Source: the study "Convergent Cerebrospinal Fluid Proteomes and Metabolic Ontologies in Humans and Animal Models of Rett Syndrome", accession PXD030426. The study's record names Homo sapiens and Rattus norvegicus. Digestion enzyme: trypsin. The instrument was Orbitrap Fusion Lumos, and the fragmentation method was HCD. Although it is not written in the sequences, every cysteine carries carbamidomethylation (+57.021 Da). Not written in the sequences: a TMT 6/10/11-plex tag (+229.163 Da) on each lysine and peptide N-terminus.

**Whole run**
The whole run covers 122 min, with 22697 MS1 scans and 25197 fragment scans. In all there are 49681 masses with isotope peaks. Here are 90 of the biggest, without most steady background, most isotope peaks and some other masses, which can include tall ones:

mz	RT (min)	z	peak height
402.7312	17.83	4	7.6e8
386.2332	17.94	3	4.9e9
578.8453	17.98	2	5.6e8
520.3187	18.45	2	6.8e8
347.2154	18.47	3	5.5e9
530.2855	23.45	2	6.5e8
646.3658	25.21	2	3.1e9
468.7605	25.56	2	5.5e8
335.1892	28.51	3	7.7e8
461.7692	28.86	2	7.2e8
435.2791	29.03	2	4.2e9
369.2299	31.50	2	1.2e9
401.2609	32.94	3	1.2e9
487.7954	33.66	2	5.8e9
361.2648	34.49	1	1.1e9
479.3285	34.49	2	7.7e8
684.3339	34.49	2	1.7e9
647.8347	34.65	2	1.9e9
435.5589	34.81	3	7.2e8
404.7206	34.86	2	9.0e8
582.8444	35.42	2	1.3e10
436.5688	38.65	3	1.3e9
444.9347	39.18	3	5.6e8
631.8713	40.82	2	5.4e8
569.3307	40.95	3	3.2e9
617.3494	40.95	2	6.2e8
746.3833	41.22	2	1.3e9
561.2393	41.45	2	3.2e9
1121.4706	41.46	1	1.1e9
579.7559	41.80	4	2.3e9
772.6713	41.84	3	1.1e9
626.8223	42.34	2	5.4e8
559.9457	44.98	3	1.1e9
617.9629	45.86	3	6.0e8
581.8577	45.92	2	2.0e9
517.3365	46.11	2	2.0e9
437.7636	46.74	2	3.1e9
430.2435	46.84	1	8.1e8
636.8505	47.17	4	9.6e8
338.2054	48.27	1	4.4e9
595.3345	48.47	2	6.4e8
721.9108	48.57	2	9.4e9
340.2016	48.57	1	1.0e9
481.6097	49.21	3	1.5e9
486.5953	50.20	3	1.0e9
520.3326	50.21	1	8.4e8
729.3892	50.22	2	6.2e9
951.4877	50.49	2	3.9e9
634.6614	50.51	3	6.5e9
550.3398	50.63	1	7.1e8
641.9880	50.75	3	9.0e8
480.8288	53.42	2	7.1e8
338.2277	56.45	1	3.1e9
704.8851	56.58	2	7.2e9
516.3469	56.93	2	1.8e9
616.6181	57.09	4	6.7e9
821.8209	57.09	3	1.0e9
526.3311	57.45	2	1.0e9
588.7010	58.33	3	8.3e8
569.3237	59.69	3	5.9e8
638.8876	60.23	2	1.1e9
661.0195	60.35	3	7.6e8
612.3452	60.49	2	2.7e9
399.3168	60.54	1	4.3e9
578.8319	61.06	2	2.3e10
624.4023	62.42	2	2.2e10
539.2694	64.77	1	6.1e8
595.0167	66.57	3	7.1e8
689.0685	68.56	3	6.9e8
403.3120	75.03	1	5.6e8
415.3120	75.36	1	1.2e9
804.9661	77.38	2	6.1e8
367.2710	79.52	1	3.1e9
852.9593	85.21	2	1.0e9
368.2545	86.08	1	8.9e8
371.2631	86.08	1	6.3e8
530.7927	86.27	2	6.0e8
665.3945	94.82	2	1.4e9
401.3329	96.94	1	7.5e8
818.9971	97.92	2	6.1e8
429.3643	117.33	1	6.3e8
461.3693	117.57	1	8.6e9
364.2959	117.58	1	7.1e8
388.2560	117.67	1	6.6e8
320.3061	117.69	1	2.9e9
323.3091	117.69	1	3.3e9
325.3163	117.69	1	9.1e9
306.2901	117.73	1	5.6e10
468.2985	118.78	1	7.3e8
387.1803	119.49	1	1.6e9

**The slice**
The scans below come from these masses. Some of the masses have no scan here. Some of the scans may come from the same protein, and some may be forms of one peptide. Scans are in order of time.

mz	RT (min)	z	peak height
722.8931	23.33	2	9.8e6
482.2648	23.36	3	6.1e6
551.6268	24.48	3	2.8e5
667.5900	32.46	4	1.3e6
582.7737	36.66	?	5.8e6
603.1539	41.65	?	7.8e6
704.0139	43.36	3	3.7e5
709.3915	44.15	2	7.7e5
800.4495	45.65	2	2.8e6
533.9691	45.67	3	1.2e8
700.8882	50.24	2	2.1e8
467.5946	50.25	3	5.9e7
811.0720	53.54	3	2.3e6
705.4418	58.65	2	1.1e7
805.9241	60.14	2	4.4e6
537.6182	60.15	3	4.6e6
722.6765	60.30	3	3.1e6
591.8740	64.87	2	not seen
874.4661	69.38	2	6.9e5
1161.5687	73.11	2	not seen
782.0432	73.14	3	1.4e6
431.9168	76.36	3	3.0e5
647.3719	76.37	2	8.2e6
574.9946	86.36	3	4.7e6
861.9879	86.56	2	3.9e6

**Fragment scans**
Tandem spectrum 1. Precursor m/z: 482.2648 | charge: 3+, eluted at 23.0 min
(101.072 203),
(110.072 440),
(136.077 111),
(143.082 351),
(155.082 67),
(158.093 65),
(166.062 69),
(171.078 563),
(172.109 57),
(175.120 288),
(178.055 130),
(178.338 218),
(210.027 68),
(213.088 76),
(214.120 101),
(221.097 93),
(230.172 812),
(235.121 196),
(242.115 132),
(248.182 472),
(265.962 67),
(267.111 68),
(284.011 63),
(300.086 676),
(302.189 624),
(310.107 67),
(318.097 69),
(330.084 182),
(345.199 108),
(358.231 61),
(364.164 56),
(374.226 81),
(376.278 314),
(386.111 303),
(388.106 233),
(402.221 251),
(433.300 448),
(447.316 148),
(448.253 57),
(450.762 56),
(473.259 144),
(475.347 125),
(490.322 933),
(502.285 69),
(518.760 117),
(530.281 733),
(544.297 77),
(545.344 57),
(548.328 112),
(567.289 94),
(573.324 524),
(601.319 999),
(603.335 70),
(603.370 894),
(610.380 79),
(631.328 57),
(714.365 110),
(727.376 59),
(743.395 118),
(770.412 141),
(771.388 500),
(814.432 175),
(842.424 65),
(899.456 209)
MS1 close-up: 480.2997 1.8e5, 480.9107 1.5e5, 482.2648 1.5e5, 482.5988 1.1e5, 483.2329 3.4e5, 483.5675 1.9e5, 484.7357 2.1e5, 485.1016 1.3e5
Potential peptides:
- GDAGAP(ox)GAP(ox)GGK	fairly high
From: Collagen alpha-1(III) chain (COL3A1, P02461, Homo sapiens)
Peak identities: 143.082 (internal P(ox)G-CO), 171.078 (internal P(ox)G), 230.172 (intact tag), 242.115 (internal GAP(ox)), 302.189 (y4++), 374.226 (a2), 376.278 (y1), 402.221 (b2), 433.300 (y2), 473.259 (b3), 490.322 (y3), 502.285 (a4), 530.281 (b4), 573.324 (a5), 601.319 (b5), 603.370 (y4), 714.365 (b6), 743.395 (a7), 771.388 (b7), 814.432 (a8), 842.424 (b8)

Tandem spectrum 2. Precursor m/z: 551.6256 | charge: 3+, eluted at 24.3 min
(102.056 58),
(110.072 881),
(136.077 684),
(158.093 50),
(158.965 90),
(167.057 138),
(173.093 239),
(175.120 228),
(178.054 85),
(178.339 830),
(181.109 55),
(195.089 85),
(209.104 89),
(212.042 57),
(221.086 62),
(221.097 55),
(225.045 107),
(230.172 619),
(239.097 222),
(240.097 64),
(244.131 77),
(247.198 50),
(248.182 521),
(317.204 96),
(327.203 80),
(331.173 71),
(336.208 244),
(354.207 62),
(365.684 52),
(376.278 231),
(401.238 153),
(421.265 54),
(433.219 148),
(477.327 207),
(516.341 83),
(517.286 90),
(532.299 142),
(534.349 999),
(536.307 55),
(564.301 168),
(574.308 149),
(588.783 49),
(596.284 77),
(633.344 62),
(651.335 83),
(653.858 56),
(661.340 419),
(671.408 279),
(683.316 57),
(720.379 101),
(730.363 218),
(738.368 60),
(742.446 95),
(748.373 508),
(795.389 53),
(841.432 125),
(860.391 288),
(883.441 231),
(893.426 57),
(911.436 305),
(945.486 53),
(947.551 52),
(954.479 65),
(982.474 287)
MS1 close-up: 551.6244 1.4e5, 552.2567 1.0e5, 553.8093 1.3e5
Potential peptides:
- SSQESYAHGTK	high
From: Complement factor H (CFH, P08603, Homo sapiens)
Peak identities: 102.056 (Imm-E), 110.072 (Imm-H), 136.077 (Imm-Y), 181.109 (internal AH-CO), 195.089 (internal HG), 209.104 (internal AH), 230.172 (intact tag), 317.204 (b1), 327.203 (y4-H2O++), 336.208 (y4++), 376.278 (y1), 477.327 (y2), 516.341 (y3-H2O), 532.299 (b3), 534.349 (y3), 588.783 (b9++), 633.344 (a4), 661.340 (b4), 671.408 (y4), 720.379 (a5), 730.363 (b5-H2O), 742.446 (y5), 748.373 (b5), 883.441 (a6), 893.426 (b6-H2O), 911.436 (b6), 954.479 (a7), 982.474 (b7)

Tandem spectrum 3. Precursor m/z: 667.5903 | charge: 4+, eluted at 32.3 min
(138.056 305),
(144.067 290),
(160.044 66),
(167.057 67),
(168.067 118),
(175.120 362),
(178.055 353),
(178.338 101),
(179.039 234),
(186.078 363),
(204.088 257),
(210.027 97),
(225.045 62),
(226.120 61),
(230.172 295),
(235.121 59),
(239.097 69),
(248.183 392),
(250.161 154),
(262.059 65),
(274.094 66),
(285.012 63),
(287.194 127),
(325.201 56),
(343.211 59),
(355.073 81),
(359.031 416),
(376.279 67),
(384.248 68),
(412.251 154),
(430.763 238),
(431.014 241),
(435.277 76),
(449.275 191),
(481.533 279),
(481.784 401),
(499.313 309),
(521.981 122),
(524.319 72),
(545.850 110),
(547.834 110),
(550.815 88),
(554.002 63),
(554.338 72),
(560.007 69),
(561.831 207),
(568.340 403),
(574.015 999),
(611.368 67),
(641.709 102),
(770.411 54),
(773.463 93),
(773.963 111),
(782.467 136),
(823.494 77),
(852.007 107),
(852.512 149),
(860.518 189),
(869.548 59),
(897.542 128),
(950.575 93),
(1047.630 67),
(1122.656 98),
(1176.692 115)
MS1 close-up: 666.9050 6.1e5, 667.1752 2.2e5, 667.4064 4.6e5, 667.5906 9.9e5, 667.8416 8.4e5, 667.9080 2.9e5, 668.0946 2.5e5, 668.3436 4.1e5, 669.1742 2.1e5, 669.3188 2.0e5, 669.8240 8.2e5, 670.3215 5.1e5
Potential peptides: no peptide assigned

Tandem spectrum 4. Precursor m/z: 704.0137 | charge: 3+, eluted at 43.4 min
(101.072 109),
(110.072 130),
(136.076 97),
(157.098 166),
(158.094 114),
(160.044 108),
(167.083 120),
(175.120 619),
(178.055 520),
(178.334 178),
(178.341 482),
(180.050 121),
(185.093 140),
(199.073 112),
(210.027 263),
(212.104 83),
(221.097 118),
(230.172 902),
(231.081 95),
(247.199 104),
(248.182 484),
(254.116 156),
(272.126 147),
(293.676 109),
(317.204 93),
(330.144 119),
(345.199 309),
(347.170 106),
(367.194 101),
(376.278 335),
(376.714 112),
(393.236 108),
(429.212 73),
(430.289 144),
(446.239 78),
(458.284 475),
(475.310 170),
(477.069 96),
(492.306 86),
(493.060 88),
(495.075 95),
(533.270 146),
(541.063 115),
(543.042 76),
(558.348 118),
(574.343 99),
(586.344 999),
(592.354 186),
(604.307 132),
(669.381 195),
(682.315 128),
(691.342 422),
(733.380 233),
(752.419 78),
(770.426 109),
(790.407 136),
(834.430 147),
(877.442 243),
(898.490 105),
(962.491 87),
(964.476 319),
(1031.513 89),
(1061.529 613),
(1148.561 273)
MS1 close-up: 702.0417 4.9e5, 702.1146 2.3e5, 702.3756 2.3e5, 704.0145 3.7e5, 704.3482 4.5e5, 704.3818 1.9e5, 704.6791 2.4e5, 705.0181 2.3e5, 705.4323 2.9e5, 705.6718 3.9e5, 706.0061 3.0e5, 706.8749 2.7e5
Potential peptides:
- DIQM(ox)TQSPSSVSASVGDR	high
From: Immunoglobulin kappa variable 1D-12 (IGKV1D-12, P01611, Homo sapiens) (or a close relative)
Peak identities: 101.072 (Imm-Q), 157.098 (internal VG), 158.094 (y1-NH3), 167.083 (internal SP-H2O), 175.120 (y1), 185.093 (internal SP), 230.172 (intact tag), 254.116 (internal SPS-H2O), 272.126 (internal SPS), 317.204 (a1), 330.144 (y3-NH3), 345.199 (b1), 347.170 (y3), 429.212 (y4-NH3), 430.289 (a2), 446.239 (y4), 458.284 (b2), 533.270 (y5), 558.348 (a3), 586.344 (b3), 604.307 (y6), 669.381 (b4-CH4SO), 691.342 (y7), 733.380 (b4), 770.426 (b5-CH4SO), 790.407 (y8), 834.430 (b5), 877.442 (y9), 898.490 (b6-CH4SO), 962.491 (b6), 964.476 (y10), 1031.513 (b7-H2O), 1061.529 (y11), 1148.561 (y12)

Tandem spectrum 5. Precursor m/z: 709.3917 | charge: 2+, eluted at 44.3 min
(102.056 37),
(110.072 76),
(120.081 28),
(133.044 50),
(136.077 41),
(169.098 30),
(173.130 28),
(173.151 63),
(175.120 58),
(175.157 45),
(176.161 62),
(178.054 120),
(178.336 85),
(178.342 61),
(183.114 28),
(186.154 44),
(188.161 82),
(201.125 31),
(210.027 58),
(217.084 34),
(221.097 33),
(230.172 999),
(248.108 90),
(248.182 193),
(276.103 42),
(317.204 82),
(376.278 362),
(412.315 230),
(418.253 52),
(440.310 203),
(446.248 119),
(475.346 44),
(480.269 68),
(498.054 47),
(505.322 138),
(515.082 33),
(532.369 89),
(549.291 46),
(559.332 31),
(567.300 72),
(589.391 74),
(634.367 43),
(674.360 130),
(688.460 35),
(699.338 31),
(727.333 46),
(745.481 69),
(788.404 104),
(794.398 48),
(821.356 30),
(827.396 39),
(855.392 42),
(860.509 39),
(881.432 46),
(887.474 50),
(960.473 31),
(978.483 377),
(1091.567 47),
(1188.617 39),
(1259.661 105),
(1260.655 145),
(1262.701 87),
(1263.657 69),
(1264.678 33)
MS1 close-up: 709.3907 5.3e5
Potential peptides:
- PLPSCEEK	high
From: Complement factor H (CFH, P08603, Homo sapiens)
Peak identities: 102.056 (Imm-E), 133.044 (Imm-C(cam)), 230.172 (intact tag), 376.278 (y1), 412.315 (a2), 440.310 (b2), 505.322 (y2), 634.367 (y3), 794.398 (y4), 881.432 (y5), 960.473 (y6-H2O), 978.483 (y6), 1091.567 (y7)

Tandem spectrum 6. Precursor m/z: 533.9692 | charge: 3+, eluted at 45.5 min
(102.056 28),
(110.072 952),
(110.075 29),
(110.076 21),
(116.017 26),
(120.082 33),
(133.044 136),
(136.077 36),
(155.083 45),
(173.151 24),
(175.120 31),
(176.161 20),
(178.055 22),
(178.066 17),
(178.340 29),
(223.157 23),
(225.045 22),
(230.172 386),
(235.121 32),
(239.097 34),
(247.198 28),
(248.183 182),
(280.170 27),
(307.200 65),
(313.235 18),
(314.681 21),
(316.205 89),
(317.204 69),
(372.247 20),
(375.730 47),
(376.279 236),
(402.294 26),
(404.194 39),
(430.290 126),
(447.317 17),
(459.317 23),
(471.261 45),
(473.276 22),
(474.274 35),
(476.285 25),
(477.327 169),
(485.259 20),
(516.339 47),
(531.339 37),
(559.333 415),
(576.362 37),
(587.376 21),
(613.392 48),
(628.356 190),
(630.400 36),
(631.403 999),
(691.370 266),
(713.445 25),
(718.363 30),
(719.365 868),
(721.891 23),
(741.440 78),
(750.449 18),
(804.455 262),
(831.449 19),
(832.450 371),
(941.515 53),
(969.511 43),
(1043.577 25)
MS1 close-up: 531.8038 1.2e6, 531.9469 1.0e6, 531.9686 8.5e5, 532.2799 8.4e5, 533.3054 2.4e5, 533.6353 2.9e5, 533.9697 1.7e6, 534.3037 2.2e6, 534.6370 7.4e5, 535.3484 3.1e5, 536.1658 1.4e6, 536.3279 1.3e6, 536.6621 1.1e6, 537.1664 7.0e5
Potential peptides:
- SLECLHPGTK	high
From: Complement factor I (CFI, P05156, Homo sapiens)
Peak identities: 102.056 (Imm-E), 110.072 (Imm-H), 133.044 (Imm-C(cam)), 155.083 (internal PG), 230.172 (intact tag), 235.121 (internal HP), 307.200 (y4-H2O++), 316.205 (y4++), 317.204 (b1), 375.730 (y5-H2O++), 376.279 (y1), 402.294 (a2), 430.290 (b2), 459.317 (y2-H2O), 477.327 (y2), 485.259 (b6++), 516.339 (y3-H2O), 531.339 (a3), 559.333 (b3), 613.392 (y4-H2O), 631.403 (y4), 691.370 (a4), 719.365 (b4), 750.449 (y5-H2O), 804.455 (a5), 832.450 (b5), 941.515 (a6), 969.511 (b6)

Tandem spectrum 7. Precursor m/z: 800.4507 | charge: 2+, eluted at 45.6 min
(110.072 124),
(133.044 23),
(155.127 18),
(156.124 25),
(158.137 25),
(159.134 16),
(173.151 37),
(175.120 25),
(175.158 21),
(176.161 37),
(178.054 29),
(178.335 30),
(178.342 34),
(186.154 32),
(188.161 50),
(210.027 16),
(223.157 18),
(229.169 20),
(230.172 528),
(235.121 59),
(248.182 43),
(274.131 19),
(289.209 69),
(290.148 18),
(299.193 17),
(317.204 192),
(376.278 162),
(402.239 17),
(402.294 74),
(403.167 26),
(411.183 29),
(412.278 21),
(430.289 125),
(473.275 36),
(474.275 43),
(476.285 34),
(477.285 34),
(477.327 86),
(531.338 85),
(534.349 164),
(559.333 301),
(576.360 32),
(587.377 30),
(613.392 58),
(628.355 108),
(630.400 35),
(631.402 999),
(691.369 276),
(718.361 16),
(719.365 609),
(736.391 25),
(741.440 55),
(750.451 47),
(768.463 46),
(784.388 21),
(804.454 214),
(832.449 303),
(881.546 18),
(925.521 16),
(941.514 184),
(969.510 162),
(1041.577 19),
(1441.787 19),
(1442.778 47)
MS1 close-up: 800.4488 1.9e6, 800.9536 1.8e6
Same neutral mass as scan 6, at another charge and at about the same time. Recurring here: scan 6's b2, b3, b4, b5, b6, y1, y2 and y4.
Potential peptides:
- SLECLHPGTK	high
From: Complement factor I (CFI, P05156, Homo sapiens)
Peak identities: 110.072 (Imm-H), 133.044 (Imm-C(cam)), 230.172 (intact tag), 235.121 (internal HP), 289.209 (a1), 317.204 (b1), 376.278 (y1), 402.294 (a2), 403.167 (internal LEC), 411.183 (internal CLH), 412.278 (b2-H2O), 430.289 (b2), 477.327 (y2), 531.338 (a3), 534.349 (y3), 559.333 (b3), 613.392 (y4-H2O), 631.402 (y4), 691.369 (a4), 719.365 (b4), 750.451 (y5-H2O), 768.463 (y5), 804.454 (a5), 832.449 (b5), 881.546 (y6), 941.514 (a6), 969.510 (b6), 1041.577 (y7)

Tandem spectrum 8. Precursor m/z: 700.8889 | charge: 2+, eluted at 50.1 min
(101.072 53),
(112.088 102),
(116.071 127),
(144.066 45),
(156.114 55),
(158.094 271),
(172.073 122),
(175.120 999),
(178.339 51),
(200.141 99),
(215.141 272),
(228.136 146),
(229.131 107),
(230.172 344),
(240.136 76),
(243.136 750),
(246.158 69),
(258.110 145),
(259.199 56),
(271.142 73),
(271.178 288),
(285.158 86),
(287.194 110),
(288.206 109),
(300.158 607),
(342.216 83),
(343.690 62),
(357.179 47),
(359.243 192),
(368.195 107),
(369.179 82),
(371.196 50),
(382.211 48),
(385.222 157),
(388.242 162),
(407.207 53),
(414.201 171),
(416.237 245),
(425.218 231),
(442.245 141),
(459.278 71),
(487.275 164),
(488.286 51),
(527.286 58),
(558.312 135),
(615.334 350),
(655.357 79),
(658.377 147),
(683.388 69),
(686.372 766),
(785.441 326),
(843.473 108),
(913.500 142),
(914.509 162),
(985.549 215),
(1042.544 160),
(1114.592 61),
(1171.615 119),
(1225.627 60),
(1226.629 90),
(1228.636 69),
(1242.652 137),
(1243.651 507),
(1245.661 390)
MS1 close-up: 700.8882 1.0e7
Potential peptides:
- GEAAGAVQELAR	high
From: ProSAAS (PCSK1N, Q9UHG2, Homo sapiens)
Peak identities: 101.072 (Imm-Q), 112.088 (Imm-R-NH3), 158.094 (y1-NH3), 175.120 (y1), 200.141 (internal VQ-CO), 215.141 (internal EL-CO), 228.136 (internal VQ), 229.131 (y2-NH3), 230.172 (intact tag), 243.136 (internal EL), 246.158 (y2), 258.110 (internal QE), 259.199 (a1), 271.142 (internal AAGA), 287.194 (b1), 342.216 (y3-NH3), 357.179 (internal VQE), 359.243 (y3), 371.196 (internal QEL), 388.242 (a2), 416.237 (b2), 459.278 (a3), 487.275 (b3), 488.286 (y4), 558.312 (b4), 615.334 (b5), 658.377 (a6), 686.372 (b6), 785.441 (b7), 843.473 (y8), 913.500 (b8), 914.509 (y9), 985.549 (y10), 1042.544 (b9), 1114.592 (y11)

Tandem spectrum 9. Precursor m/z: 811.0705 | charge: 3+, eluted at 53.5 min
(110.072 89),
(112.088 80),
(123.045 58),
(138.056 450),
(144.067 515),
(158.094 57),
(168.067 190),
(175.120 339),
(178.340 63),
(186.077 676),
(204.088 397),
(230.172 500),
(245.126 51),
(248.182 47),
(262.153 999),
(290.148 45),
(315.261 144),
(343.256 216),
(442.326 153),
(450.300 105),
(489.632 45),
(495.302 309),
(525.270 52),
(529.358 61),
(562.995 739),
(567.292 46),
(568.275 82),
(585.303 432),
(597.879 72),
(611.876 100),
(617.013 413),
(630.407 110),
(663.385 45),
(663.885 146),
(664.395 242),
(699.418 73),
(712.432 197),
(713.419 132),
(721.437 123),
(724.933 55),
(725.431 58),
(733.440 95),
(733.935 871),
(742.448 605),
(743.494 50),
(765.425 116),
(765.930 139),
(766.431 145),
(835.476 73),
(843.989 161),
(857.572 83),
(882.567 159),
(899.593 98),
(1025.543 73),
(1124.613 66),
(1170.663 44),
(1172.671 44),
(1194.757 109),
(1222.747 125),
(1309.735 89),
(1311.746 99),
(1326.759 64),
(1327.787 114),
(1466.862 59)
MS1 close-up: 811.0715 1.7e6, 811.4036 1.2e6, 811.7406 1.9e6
Potential peptides:
- LVSTLRPPESR and O-linked sugar of composition HexNAc1Hex1NeuAc2 (+947.323 Da), position not fixed by the fragments	fairly high
From: Peptidyl-glycine alpha-amidating monooxygenase (PAM, P19021, Homo sapiens)
Peak identities: 112.088 (Imm-R-NH3), 138.056 (HexNAc fragment oxonium), 144.067 (HexNAc fragment oxonium), 158.094 (y1-NH3), 168.067 (HexNAc-2H2O oxonium), 175.120 (y1), 186.077 (HexNAc-H2O oxonium), 204.088 (HexNAc oxonium), 230.172 (intact tag), 245.126 (y2-NH3), 262.153 (y2), 315.261 (a1), 343.256 (b1), 442.326 (b2), 450.300 (b6++), 495.302 (Y0+++), 529.358 (b3), 562.995 (Y1+++), 567.292 (y5-H2O), 568.275 (y5-NH3), 585.303 (y5), 611.876 (b9++), 630.407 (b4), 742.448 (Y0++), 743.494 (b5), 843.989 (Y1++), 882.567 (b6-NH3), 899.593 (b6), 1025.543 (y9-NH3), 1124.613 (y10-NH3), 1222.747 (b9)

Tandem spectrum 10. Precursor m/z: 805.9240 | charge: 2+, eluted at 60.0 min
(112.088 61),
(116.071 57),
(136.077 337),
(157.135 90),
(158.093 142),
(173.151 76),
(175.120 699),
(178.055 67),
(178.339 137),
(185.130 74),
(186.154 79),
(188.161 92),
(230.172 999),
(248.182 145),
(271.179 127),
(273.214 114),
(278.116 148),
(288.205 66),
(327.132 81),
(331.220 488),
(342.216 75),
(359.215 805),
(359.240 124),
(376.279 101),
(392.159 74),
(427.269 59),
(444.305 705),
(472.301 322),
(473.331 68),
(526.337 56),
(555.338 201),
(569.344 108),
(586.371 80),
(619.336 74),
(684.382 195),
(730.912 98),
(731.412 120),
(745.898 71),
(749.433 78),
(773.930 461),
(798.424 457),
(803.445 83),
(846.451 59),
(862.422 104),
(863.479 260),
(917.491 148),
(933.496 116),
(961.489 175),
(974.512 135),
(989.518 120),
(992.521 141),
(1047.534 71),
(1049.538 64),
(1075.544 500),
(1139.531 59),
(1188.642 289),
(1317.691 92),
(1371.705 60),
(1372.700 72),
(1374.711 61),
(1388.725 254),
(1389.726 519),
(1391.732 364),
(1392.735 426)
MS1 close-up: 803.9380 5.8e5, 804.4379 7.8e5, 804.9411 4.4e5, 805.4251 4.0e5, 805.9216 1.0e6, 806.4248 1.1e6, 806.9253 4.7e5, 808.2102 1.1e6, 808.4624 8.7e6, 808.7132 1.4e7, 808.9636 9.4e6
Potential peptides:
- EIM(ox)ENYNIALR	high
From: Complement factor H (CFH, P08603, Homo sapiens) (or a close relative)
Peak identities: 112.088 (Imm-R-NH3), 136.077 (Imm-Y), 158.093 (y1-NH3), 175.120 (y1), 230.172 (intact tag), 271.179 (y2-NH3), 288.205 (y2), 331.220 (a1), 342.216 (y3-NH3), 359.215 (b1), 359.240 (y3), 392.159 (internal NYN), 444.305 (a2), 472.301 (b2), 555.338 (b3-CH4SO), 569.344 (y5-NH3), 586.371 (y5), 619.336 (b3), 684.382 (b4-CH4SO), 749.433 (y6), 773.930 (p-CH4SO++), 798.424 (b5-CH4SO), 846.451 (y7-NH3), 862.422 (b5), 863.479 (y7), 961.489 (b6-CH4SO), 974.512 (y8-H2O), 992.521 (y8), 1139.531 (b7), 1188.642 (y10-CH4SO)

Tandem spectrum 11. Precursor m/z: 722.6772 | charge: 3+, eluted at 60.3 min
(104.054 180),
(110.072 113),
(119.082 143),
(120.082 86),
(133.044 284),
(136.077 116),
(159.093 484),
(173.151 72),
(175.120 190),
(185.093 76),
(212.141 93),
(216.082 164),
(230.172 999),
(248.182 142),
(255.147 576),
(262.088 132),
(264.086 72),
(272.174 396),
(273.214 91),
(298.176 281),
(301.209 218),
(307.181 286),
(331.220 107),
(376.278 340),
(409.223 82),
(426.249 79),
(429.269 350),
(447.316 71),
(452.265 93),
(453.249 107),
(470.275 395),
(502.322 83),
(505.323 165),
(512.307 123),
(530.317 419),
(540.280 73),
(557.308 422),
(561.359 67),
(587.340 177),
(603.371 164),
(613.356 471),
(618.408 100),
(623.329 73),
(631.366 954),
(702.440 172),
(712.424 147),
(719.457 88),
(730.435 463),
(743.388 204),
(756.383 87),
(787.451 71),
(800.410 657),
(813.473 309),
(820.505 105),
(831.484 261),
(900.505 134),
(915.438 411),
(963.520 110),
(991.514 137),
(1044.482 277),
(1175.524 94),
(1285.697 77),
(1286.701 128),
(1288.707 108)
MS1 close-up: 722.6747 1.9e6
Potential peptides:
- AQTTVTCMEN(deam)GWSPTPR	high
From: Complement factor H (CFH, P08603, Homo sapiens)
Peak identities: 104.054 (Imm-M), 133.044 (Imm-C(cam)), 159.093 (Imm-W), 175.120 (y1), 185.093 (internal SP), 230.172 (intact tag), 255.147 (y2-NH3), 262.088 (internal TC), 272.174 (y2), 273.214 (a1), 301.209 (b1), 429.269 (b2), 452.265 (y4-H2O), 453.249 (y4-NH3), 470.275 (y4), 502.322 (a3), 512.307 (b3-H2O), 530.317 (b3), 540.280 (y5-NH3), 557.308 (y5), 603.371 (a4), 613.356 (b4-H2O), 631.366 (b4), 702.440 (a5), 712.424 (b5-H2O), 730.435 (b5), 743.388 (y6), 800.410 (y7), 813.473 (b6-H2O), 831.484 (b6), 915.438 (y8), 963.520 (a7), 991.514 (b7), 1044.482 (y9), 1175.524 (y10)

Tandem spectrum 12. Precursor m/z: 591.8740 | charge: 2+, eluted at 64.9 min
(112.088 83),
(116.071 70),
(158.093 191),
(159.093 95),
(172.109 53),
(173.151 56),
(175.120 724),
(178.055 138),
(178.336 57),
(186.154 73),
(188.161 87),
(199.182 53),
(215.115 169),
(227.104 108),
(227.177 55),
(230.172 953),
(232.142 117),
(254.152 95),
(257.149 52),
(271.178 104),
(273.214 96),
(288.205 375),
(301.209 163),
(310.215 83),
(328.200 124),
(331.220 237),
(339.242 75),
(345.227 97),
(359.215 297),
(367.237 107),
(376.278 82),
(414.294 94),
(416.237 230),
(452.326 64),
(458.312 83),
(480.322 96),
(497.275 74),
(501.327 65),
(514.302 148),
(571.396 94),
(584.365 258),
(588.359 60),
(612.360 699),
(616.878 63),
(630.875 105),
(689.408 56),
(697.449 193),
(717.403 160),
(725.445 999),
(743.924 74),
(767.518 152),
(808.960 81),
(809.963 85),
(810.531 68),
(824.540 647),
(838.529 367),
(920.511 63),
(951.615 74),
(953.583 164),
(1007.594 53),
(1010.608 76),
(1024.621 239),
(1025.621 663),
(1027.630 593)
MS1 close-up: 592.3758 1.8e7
Potential peptides:
- EGPVLILGR	high
From: Peptidyl-glycine alpha-amidating monooxygenase (PAM, P19021, Homo sapiens)
Peak identities: 112.088 (Imm-R-NH3), 158.093 (y1-NH3), 175.120 (y1), 199.182 (internal LI-CO), 215.115 (y2-NH3), 227.177 (internal LI), 230.172 (intact tag), 232.142 (y2), 254.152 (internal GPV), 310.215 (internal PVL), 328.200 (y3-NH3), 331.220 (a1), 345.227 (y3), 359.215 (b1), 367.237 (internal GPVL), 416.237 (b2), 458.312 (y4), 571.396 (y5), 584.365 (a4), 612.360 (b4), 697.449 (a5), 725.445 (b5), 767.518 (y7), 810.531 (a6), 824.540 (y8), 838.529 (b6), 951.615 (b7)
Likely interfering peptide: ALSSEWKPEIR (3+), giving 288.205 (y2), 414.294 (b2), 501.327 (b3), 514.302 (y4), 588.359 (b4), 717.403 (b5)

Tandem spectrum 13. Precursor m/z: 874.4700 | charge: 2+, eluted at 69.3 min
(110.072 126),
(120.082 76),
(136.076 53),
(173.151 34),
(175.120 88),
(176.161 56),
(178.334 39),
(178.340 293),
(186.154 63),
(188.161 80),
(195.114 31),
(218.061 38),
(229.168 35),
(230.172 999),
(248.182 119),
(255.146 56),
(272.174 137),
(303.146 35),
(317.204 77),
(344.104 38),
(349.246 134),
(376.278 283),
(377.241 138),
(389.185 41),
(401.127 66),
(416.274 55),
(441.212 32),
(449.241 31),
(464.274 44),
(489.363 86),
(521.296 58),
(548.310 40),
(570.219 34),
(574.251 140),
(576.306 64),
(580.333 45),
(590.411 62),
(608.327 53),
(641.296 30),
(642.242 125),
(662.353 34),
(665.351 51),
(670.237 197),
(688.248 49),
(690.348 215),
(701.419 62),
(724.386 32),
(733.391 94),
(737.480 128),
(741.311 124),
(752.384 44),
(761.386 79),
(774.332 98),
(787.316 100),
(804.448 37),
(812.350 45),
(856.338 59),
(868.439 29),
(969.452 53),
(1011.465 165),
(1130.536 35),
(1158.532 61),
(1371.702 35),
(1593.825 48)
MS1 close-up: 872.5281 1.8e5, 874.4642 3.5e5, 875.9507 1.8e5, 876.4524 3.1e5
Potential peptides:
- FSGSGSGSDFTLK	high
From: Ig-like domain-containing protein (A0ABK0LQI9, Rattus norvegicus)
Peak identities: 120.082 (Imm-F), 230.172 (intact tag), 349.246 (a1), 376.278 (y1), 377.241 (b1), 464.274 (b2), 489.363 (y2), 521.296 (b3), 580.333 (a4), 590.411 (y3), 608.327 (b4), 665.351 (b5), 724.386 (a6), 737.480 (y4), 752.384 (b6), 1011.465 (b9), 1130.536 (a10), 1158.532 (b10), 1371.702 (y12)

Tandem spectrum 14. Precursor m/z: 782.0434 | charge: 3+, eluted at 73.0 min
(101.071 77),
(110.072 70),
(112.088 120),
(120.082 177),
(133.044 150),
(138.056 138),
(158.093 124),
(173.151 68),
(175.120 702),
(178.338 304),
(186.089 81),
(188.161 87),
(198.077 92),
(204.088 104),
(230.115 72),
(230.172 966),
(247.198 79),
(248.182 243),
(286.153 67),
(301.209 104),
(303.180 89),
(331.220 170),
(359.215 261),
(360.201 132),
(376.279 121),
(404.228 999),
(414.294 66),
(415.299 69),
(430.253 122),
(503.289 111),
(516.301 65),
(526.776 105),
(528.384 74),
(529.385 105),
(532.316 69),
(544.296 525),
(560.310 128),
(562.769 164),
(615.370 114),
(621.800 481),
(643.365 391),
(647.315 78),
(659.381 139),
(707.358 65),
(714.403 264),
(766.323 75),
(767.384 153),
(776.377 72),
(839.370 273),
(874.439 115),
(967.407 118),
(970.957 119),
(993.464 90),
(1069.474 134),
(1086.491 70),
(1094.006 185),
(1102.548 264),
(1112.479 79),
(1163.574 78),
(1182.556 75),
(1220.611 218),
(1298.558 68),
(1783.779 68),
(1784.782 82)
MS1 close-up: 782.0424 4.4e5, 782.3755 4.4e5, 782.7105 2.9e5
Potential peptides:
- EANVACLDLGFQQGADTQR with a sodium ion in place of a proton (+21.982 Da) (unlocalised)	fairly high
From: Complement factor I (CFI, P05156, Homo sapiens)
Peak identities: 101.071 (Imm-Q), 112.088 (Imm-R-NH3), 120.082 (Imm-F), 133.044 (Imm-C(cam)), 158.093 (y1-NH3), 175.120 (y1), 186.089 (internal AN), 230.115 (internal TQ), 230.172 (intact tag), 286.153 (y2-NH3), 303.180 (y2), 331.220 (a1), 359.215 (b1), 404.228 (y3), 430.253 (b2), 516.301 (a3), 544.296 (b3), 615.370 (a4), 643.365 (b4), 647.315 (y6), 714.403 (b5), 776.377 (p-NH3+++), 874.439 (b6), 993.464 (y18++), 1220.611 (y11)

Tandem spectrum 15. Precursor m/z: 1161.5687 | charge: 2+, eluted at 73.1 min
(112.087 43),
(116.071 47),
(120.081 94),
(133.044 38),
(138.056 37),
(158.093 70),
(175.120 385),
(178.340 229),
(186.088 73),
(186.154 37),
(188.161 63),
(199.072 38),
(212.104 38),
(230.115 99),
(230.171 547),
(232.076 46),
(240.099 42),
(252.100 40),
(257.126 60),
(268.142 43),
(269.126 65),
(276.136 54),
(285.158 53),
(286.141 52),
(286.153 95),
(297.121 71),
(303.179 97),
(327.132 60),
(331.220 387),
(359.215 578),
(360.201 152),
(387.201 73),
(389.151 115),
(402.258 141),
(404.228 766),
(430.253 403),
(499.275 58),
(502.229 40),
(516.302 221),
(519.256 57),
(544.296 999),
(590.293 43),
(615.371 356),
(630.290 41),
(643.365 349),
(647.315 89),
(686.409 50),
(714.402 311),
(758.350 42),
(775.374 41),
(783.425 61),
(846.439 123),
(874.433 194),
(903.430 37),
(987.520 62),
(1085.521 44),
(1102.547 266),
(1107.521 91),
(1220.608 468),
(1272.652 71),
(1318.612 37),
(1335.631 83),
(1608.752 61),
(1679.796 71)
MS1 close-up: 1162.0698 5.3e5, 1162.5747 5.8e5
Against scan 14, this peptide measures about 21.99 Da lighter. The peaks in common include scan 14's b4, b5, b6, y1, y2, y3, y6 and y11.
Potential peptides:
- EANVACLDLGFQQGADTQR	high
From: Complement factor I (CFI, P05156, Homo sapiens)
Peak identities: 112.087 (Imm-R-NH3), 120.081 (Imm-F), 133.044 (Imm-C(cam)), 158.093 (y1-NH3), 175.120 (y1), 186.088 (internal AN), 212.104 (internal TQ-H2O), 230.115 (internal TQ), 230.171 (intact tag), 232.076 (internal AC), 257.126 (internal QQ), 276.136 (internal FQ), 285.158 (internal ANV), 286.141 (internal DLG), 286.153 (y2-NH3), 303.179 (y2), 331.220 (a1), 359.215 (b1), 387.201 (y3-NH3), 389.151 (internal CLD), 402.258 (a2), 404.228 (y3), 430.253 (b2), 502.229 (y4-NH3), 516.302 (a3), 519.256 (y4), 544.296 (b3), 590.293 (y5), 615.371 (a4), 630.290 (y6-NH3), 643.365 (b4), 647.315 (y6), 686.409 (a5), 714.402 (b5), 758.350 (y7-NH3), 775.374 (y7), 846.439 (a6), 874.433 (b6), 903.430 (y8), 987.520 (b7), 1085.521 (b8-NH3), 1102.547 (b8), 1107.521 (y10), 1220.608 (y11), 1272.652 (b10), 1318.612 (y12-NH3), 1335.631 (y12), 1608.752 (y14), 1679.796 (y15)

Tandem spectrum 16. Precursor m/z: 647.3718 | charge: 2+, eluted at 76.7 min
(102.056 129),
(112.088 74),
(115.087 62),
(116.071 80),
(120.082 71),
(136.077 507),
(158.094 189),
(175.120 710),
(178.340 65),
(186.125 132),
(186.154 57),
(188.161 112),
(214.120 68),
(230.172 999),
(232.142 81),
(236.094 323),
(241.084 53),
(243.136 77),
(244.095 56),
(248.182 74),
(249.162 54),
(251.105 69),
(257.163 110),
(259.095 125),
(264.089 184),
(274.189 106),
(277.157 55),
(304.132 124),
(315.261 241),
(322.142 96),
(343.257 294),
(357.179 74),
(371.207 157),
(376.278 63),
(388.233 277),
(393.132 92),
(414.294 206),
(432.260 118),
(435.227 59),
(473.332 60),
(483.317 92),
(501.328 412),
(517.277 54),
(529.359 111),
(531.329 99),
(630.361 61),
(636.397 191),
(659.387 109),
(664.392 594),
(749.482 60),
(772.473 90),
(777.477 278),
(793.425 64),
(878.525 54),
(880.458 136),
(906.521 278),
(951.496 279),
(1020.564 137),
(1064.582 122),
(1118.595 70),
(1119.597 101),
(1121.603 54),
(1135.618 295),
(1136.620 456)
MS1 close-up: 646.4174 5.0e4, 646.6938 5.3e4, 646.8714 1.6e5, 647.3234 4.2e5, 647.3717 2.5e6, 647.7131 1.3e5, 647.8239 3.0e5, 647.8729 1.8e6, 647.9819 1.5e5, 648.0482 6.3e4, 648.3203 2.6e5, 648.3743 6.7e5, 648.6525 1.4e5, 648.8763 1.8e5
Potential peptides:
- LASYLENVR	high
From: Keratin, type I cytoskeletal 27 (KRT27, Q7Z3Y8, Homo sapiens) (or a close relative)
Peak identities: 102.056 (Imm-E), 112.088 (Imm-R-NH3), 136.077 (Imm-Y), 158.094 (y1-NH3), 175.120 (y1), 186.125 (internal NV-CO), 214.120 (internal NV), 230.172 (intact tag), 243.136 (internal LE), 244.095 (internal EN), 249.162 (internal YL-CO), 251.105 (internal SY), 257.163 (y2-NH3), 274.189 (y2), 277.157 (internal YL), 304.132 (internal ASY-H2O), 315.261 (a1), 322.142 (internal ASY), 343.257 (b1), 357.179 (internal LEN), 371.207 (y3-NH3), 388.233 (y3), 414.294 (b2), 435.227 (internal ASYL), 473.332 (a3), 483.317 (b3-H2O), 501.328 (b3), 517.277 (y4), 630.361 (y5), 636.397 (a4), 664.392 (b4), 749.482 (a5), 777.477 (b5), 793.425 (y6), 878.525 (a6), 880.458 (y7), 906.521 (b6), 951.496 (y8), 1020.564 (b7)

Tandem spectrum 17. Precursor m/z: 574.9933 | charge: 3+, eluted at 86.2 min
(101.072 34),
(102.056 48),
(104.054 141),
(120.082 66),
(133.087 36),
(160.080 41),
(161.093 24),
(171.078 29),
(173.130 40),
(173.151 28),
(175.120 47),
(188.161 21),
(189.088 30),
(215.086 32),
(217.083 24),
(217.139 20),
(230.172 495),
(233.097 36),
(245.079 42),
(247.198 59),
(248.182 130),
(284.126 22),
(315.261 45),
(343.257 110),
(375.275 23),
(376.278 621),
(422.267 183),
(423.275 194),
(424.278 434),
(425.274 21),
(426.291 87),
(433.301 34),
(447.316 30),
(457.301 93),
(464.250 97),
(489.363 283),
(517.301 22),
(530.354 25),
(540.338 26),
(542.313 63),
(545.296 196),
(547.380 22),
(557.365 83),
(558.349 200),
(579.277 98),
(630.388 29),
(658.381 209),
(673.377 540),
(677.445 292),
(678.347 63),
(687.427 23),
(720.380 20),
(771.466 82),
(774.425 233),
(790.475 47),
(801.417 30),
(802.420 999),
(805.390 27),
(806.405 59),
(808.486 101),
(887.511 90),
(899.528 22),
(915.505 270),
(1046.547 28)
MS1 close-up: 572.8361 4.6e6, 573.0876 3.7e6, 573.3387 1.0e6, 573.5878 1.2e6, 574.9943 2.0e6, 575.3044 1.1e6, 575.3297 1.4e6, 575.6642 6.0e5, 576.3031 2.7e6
Potential peptides:
- INTDEIMTSLK	high
From: Collagen alpha-1(III) chain (COL3A1, P02461, Homo sapiens)
Peak identities: 102.056 (Imm-E), 104.054 (Imm-M), 161.093 (internal TS-CO), 171.078 (internal TS-H2O), 189.088 (internal TS), 215.086 (internal MT-H2O), 217.083 (internal TD), 230.172 (intact tag), 233.097 (internal MT), 245.079 (internal DE), 315.261 (a1), 343.257 (b1), 376.278 (y1), 457.301 (b2), 489.363 (y2), 517.301 (y7-NH3++), 530.354 (a3), 540.338 (b3-H2O), 558.349 (b3), 673.377 (b4), 677.445 (y4), 774.425 (a5), 790.475 (y5-H2O), 802.420 (b5), 808.486 (y5), 887.511 (a6), 915.505 (b6), 1046.547 (b7)

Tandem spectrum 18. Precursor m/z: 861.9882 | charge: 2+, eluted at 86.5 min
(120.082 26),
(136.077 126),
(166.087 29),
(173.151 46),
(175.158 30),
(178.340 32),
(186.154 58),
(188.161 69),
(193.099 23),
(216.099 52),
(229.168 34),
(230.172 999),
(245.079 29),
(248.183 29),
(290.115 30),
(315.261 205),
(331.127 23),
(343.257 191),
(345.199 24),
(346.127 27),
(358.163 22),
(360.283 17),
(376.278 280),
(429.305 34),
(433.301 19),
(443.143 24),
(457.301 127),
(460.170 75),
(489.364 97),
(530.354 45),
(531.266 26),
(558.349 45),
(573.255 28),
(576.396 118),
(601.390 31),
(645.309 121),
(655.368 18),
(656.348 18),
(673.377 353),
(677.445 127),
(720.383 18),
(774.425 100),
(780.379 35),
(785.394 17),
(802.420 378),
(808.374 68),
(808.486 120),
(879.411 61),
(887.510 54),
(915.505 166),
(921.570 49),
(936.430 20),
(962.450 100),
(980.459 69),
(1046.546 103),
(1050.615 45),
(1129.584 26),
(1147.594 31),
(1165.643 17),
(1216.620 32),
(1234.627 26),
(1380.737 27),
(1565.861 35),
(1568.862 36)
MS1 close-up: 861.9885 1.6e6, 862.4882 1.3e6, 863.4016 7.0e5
The same neutral mass as scan 17, in a different charge state and at about the same time. Shared peaks include that scan's b4, b5, b6, b7, y1, y2, y4 and y5.
Potential peptides:
- INTDEIMTSLK	high
From: Collagen alpha-1(III) chain (COL3A1, P02461, Homo sapiens)
Peak identities: 216.099 (internal NT), 230.172 (intact tag), 245.079 (internal DE), 315.261 (a1), 331.127 (internal NTD), 343.257 (b1), 346.127 (internal TDE), 358.163 (internal DEI), 376.278 (y1), 429.305 (a2), 457.301 (b2), 460.170 (internal NTDE), 489.364 (y2), 530.354 (a3), 558.349 (b3), 576.396 (y3), 655.368 (b4-H2O), 656.348 (b4-NH3), 673.377 (b4), 677.445 (y4), 774.425 (a5), 785.394 (b5-NH3), 802.420 (b5), 808.486 (y5), 887.510 (a6), 915.505 (b6), 921.570 (y6), 1046.546 (b7), 1050.615 (y7), 1129.584 (b8-H2O), 1147.594 (b8), 1165.643 (y8), 1216.620 (b9-H2O), 1234.627 (b9), 1380.737 (y10)

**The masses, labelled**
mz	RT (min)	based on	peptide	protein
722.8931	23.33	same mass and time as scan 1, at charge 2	GDAGAP(ox)GAP(ox)GGK	COL3A1
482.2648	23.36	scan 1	GDAGAP(ox)GAP(ox)GGK	COL3A1
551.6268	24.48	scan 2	SSQESYAHGTK	CFH
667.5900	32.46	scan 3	unknown	-
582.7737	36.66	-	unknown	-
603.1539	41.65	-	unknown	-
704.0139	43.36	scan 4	DIQM(ox)TQSPSSVSASVGDR	IGKV1D-12 (or a close relative)
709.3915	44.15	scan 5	PLPSCEEK	CFH
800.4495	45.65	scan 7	SLECLHPGTK	CFI
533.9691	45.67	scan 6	SLECLHPGTK	CFI
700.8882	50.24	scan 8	GEAAGAVQELAR	PCSK1N
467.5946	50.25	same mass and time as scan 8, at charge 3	GEAAGAVQELAR	PCSK1N
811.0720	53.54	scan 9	LVSTLRPPESR, carrying O-linked sugar of composition HexNAc1Hex1NeuAc2 (+947.323 Da) at an undetermined site	PAM
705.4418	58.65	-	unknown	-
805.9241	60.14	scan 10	EIM(ox)ENYNIALR	CFH (or a close relative)
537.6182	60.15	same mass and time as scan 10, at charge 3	EIM(ox)ENYNIALR	CFH (or a close relative)
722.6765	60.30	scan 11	AQTTVTCMEN(deam)GWSPTPR	CFH
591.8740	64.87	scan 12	EGPVLILGR	PAM
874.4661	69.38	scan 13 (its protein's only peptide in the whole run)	FSGSGSGSDFTLK	Ig-like domain-containing protein (A0ABK0LQI9) (rests on one peptide)
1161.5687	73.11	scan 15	EANVACLDLGFQQGADTQR	CFI
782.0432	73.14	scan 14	EANVACLDLGFQQGADTQR with a sodium ion in place of a proton (+21.982 Da); the site is not settled	CFI
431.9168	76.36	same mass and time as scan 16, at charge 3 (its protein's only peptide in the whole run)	LASYLENVR	KRT27 (or a close relative) (rests on one peptide)
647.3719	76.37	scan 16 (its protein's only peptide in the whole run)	LASYLENVR	KRT27 (or a close relative) (rests on one peptide)
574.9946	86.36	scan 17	INTDEIMTSLK	COL3A1
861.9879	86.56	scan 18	INTDEIMTSLK	COL3A1

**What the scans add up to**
- Scans 1, 17 and 18: 2 peptides of Collagen alpha-1(III) chain (COL3A1, P02461, Homo sapiens). These scans cover residues 663-674 and 1229-1239 of its 1466 residues.
- Scans 2, 5, 10 and 11: 4 peptides of Complement factor H (CFH, P08603, Homo sapiens). These scans cover residues 258-265, 425-441, 886-896 and 1172-1182 of its 1231 residues. 1 of the peptides could also come from a close relative.
- Scans 6, 7, 14 and 15: 2 peptides of Complement factor I (CFI, P05156, Homo sapiens). These scans cover residues 90-99 and 149-167 of its 583 residues.
- Scans 9 and 12: 2 peptides of Peptidyl-glycine alpha-amidating monooxygenase (PAM, P19021, Homo sapiens). These scans cover residues 464-474 and 611-619 of its 973 residues.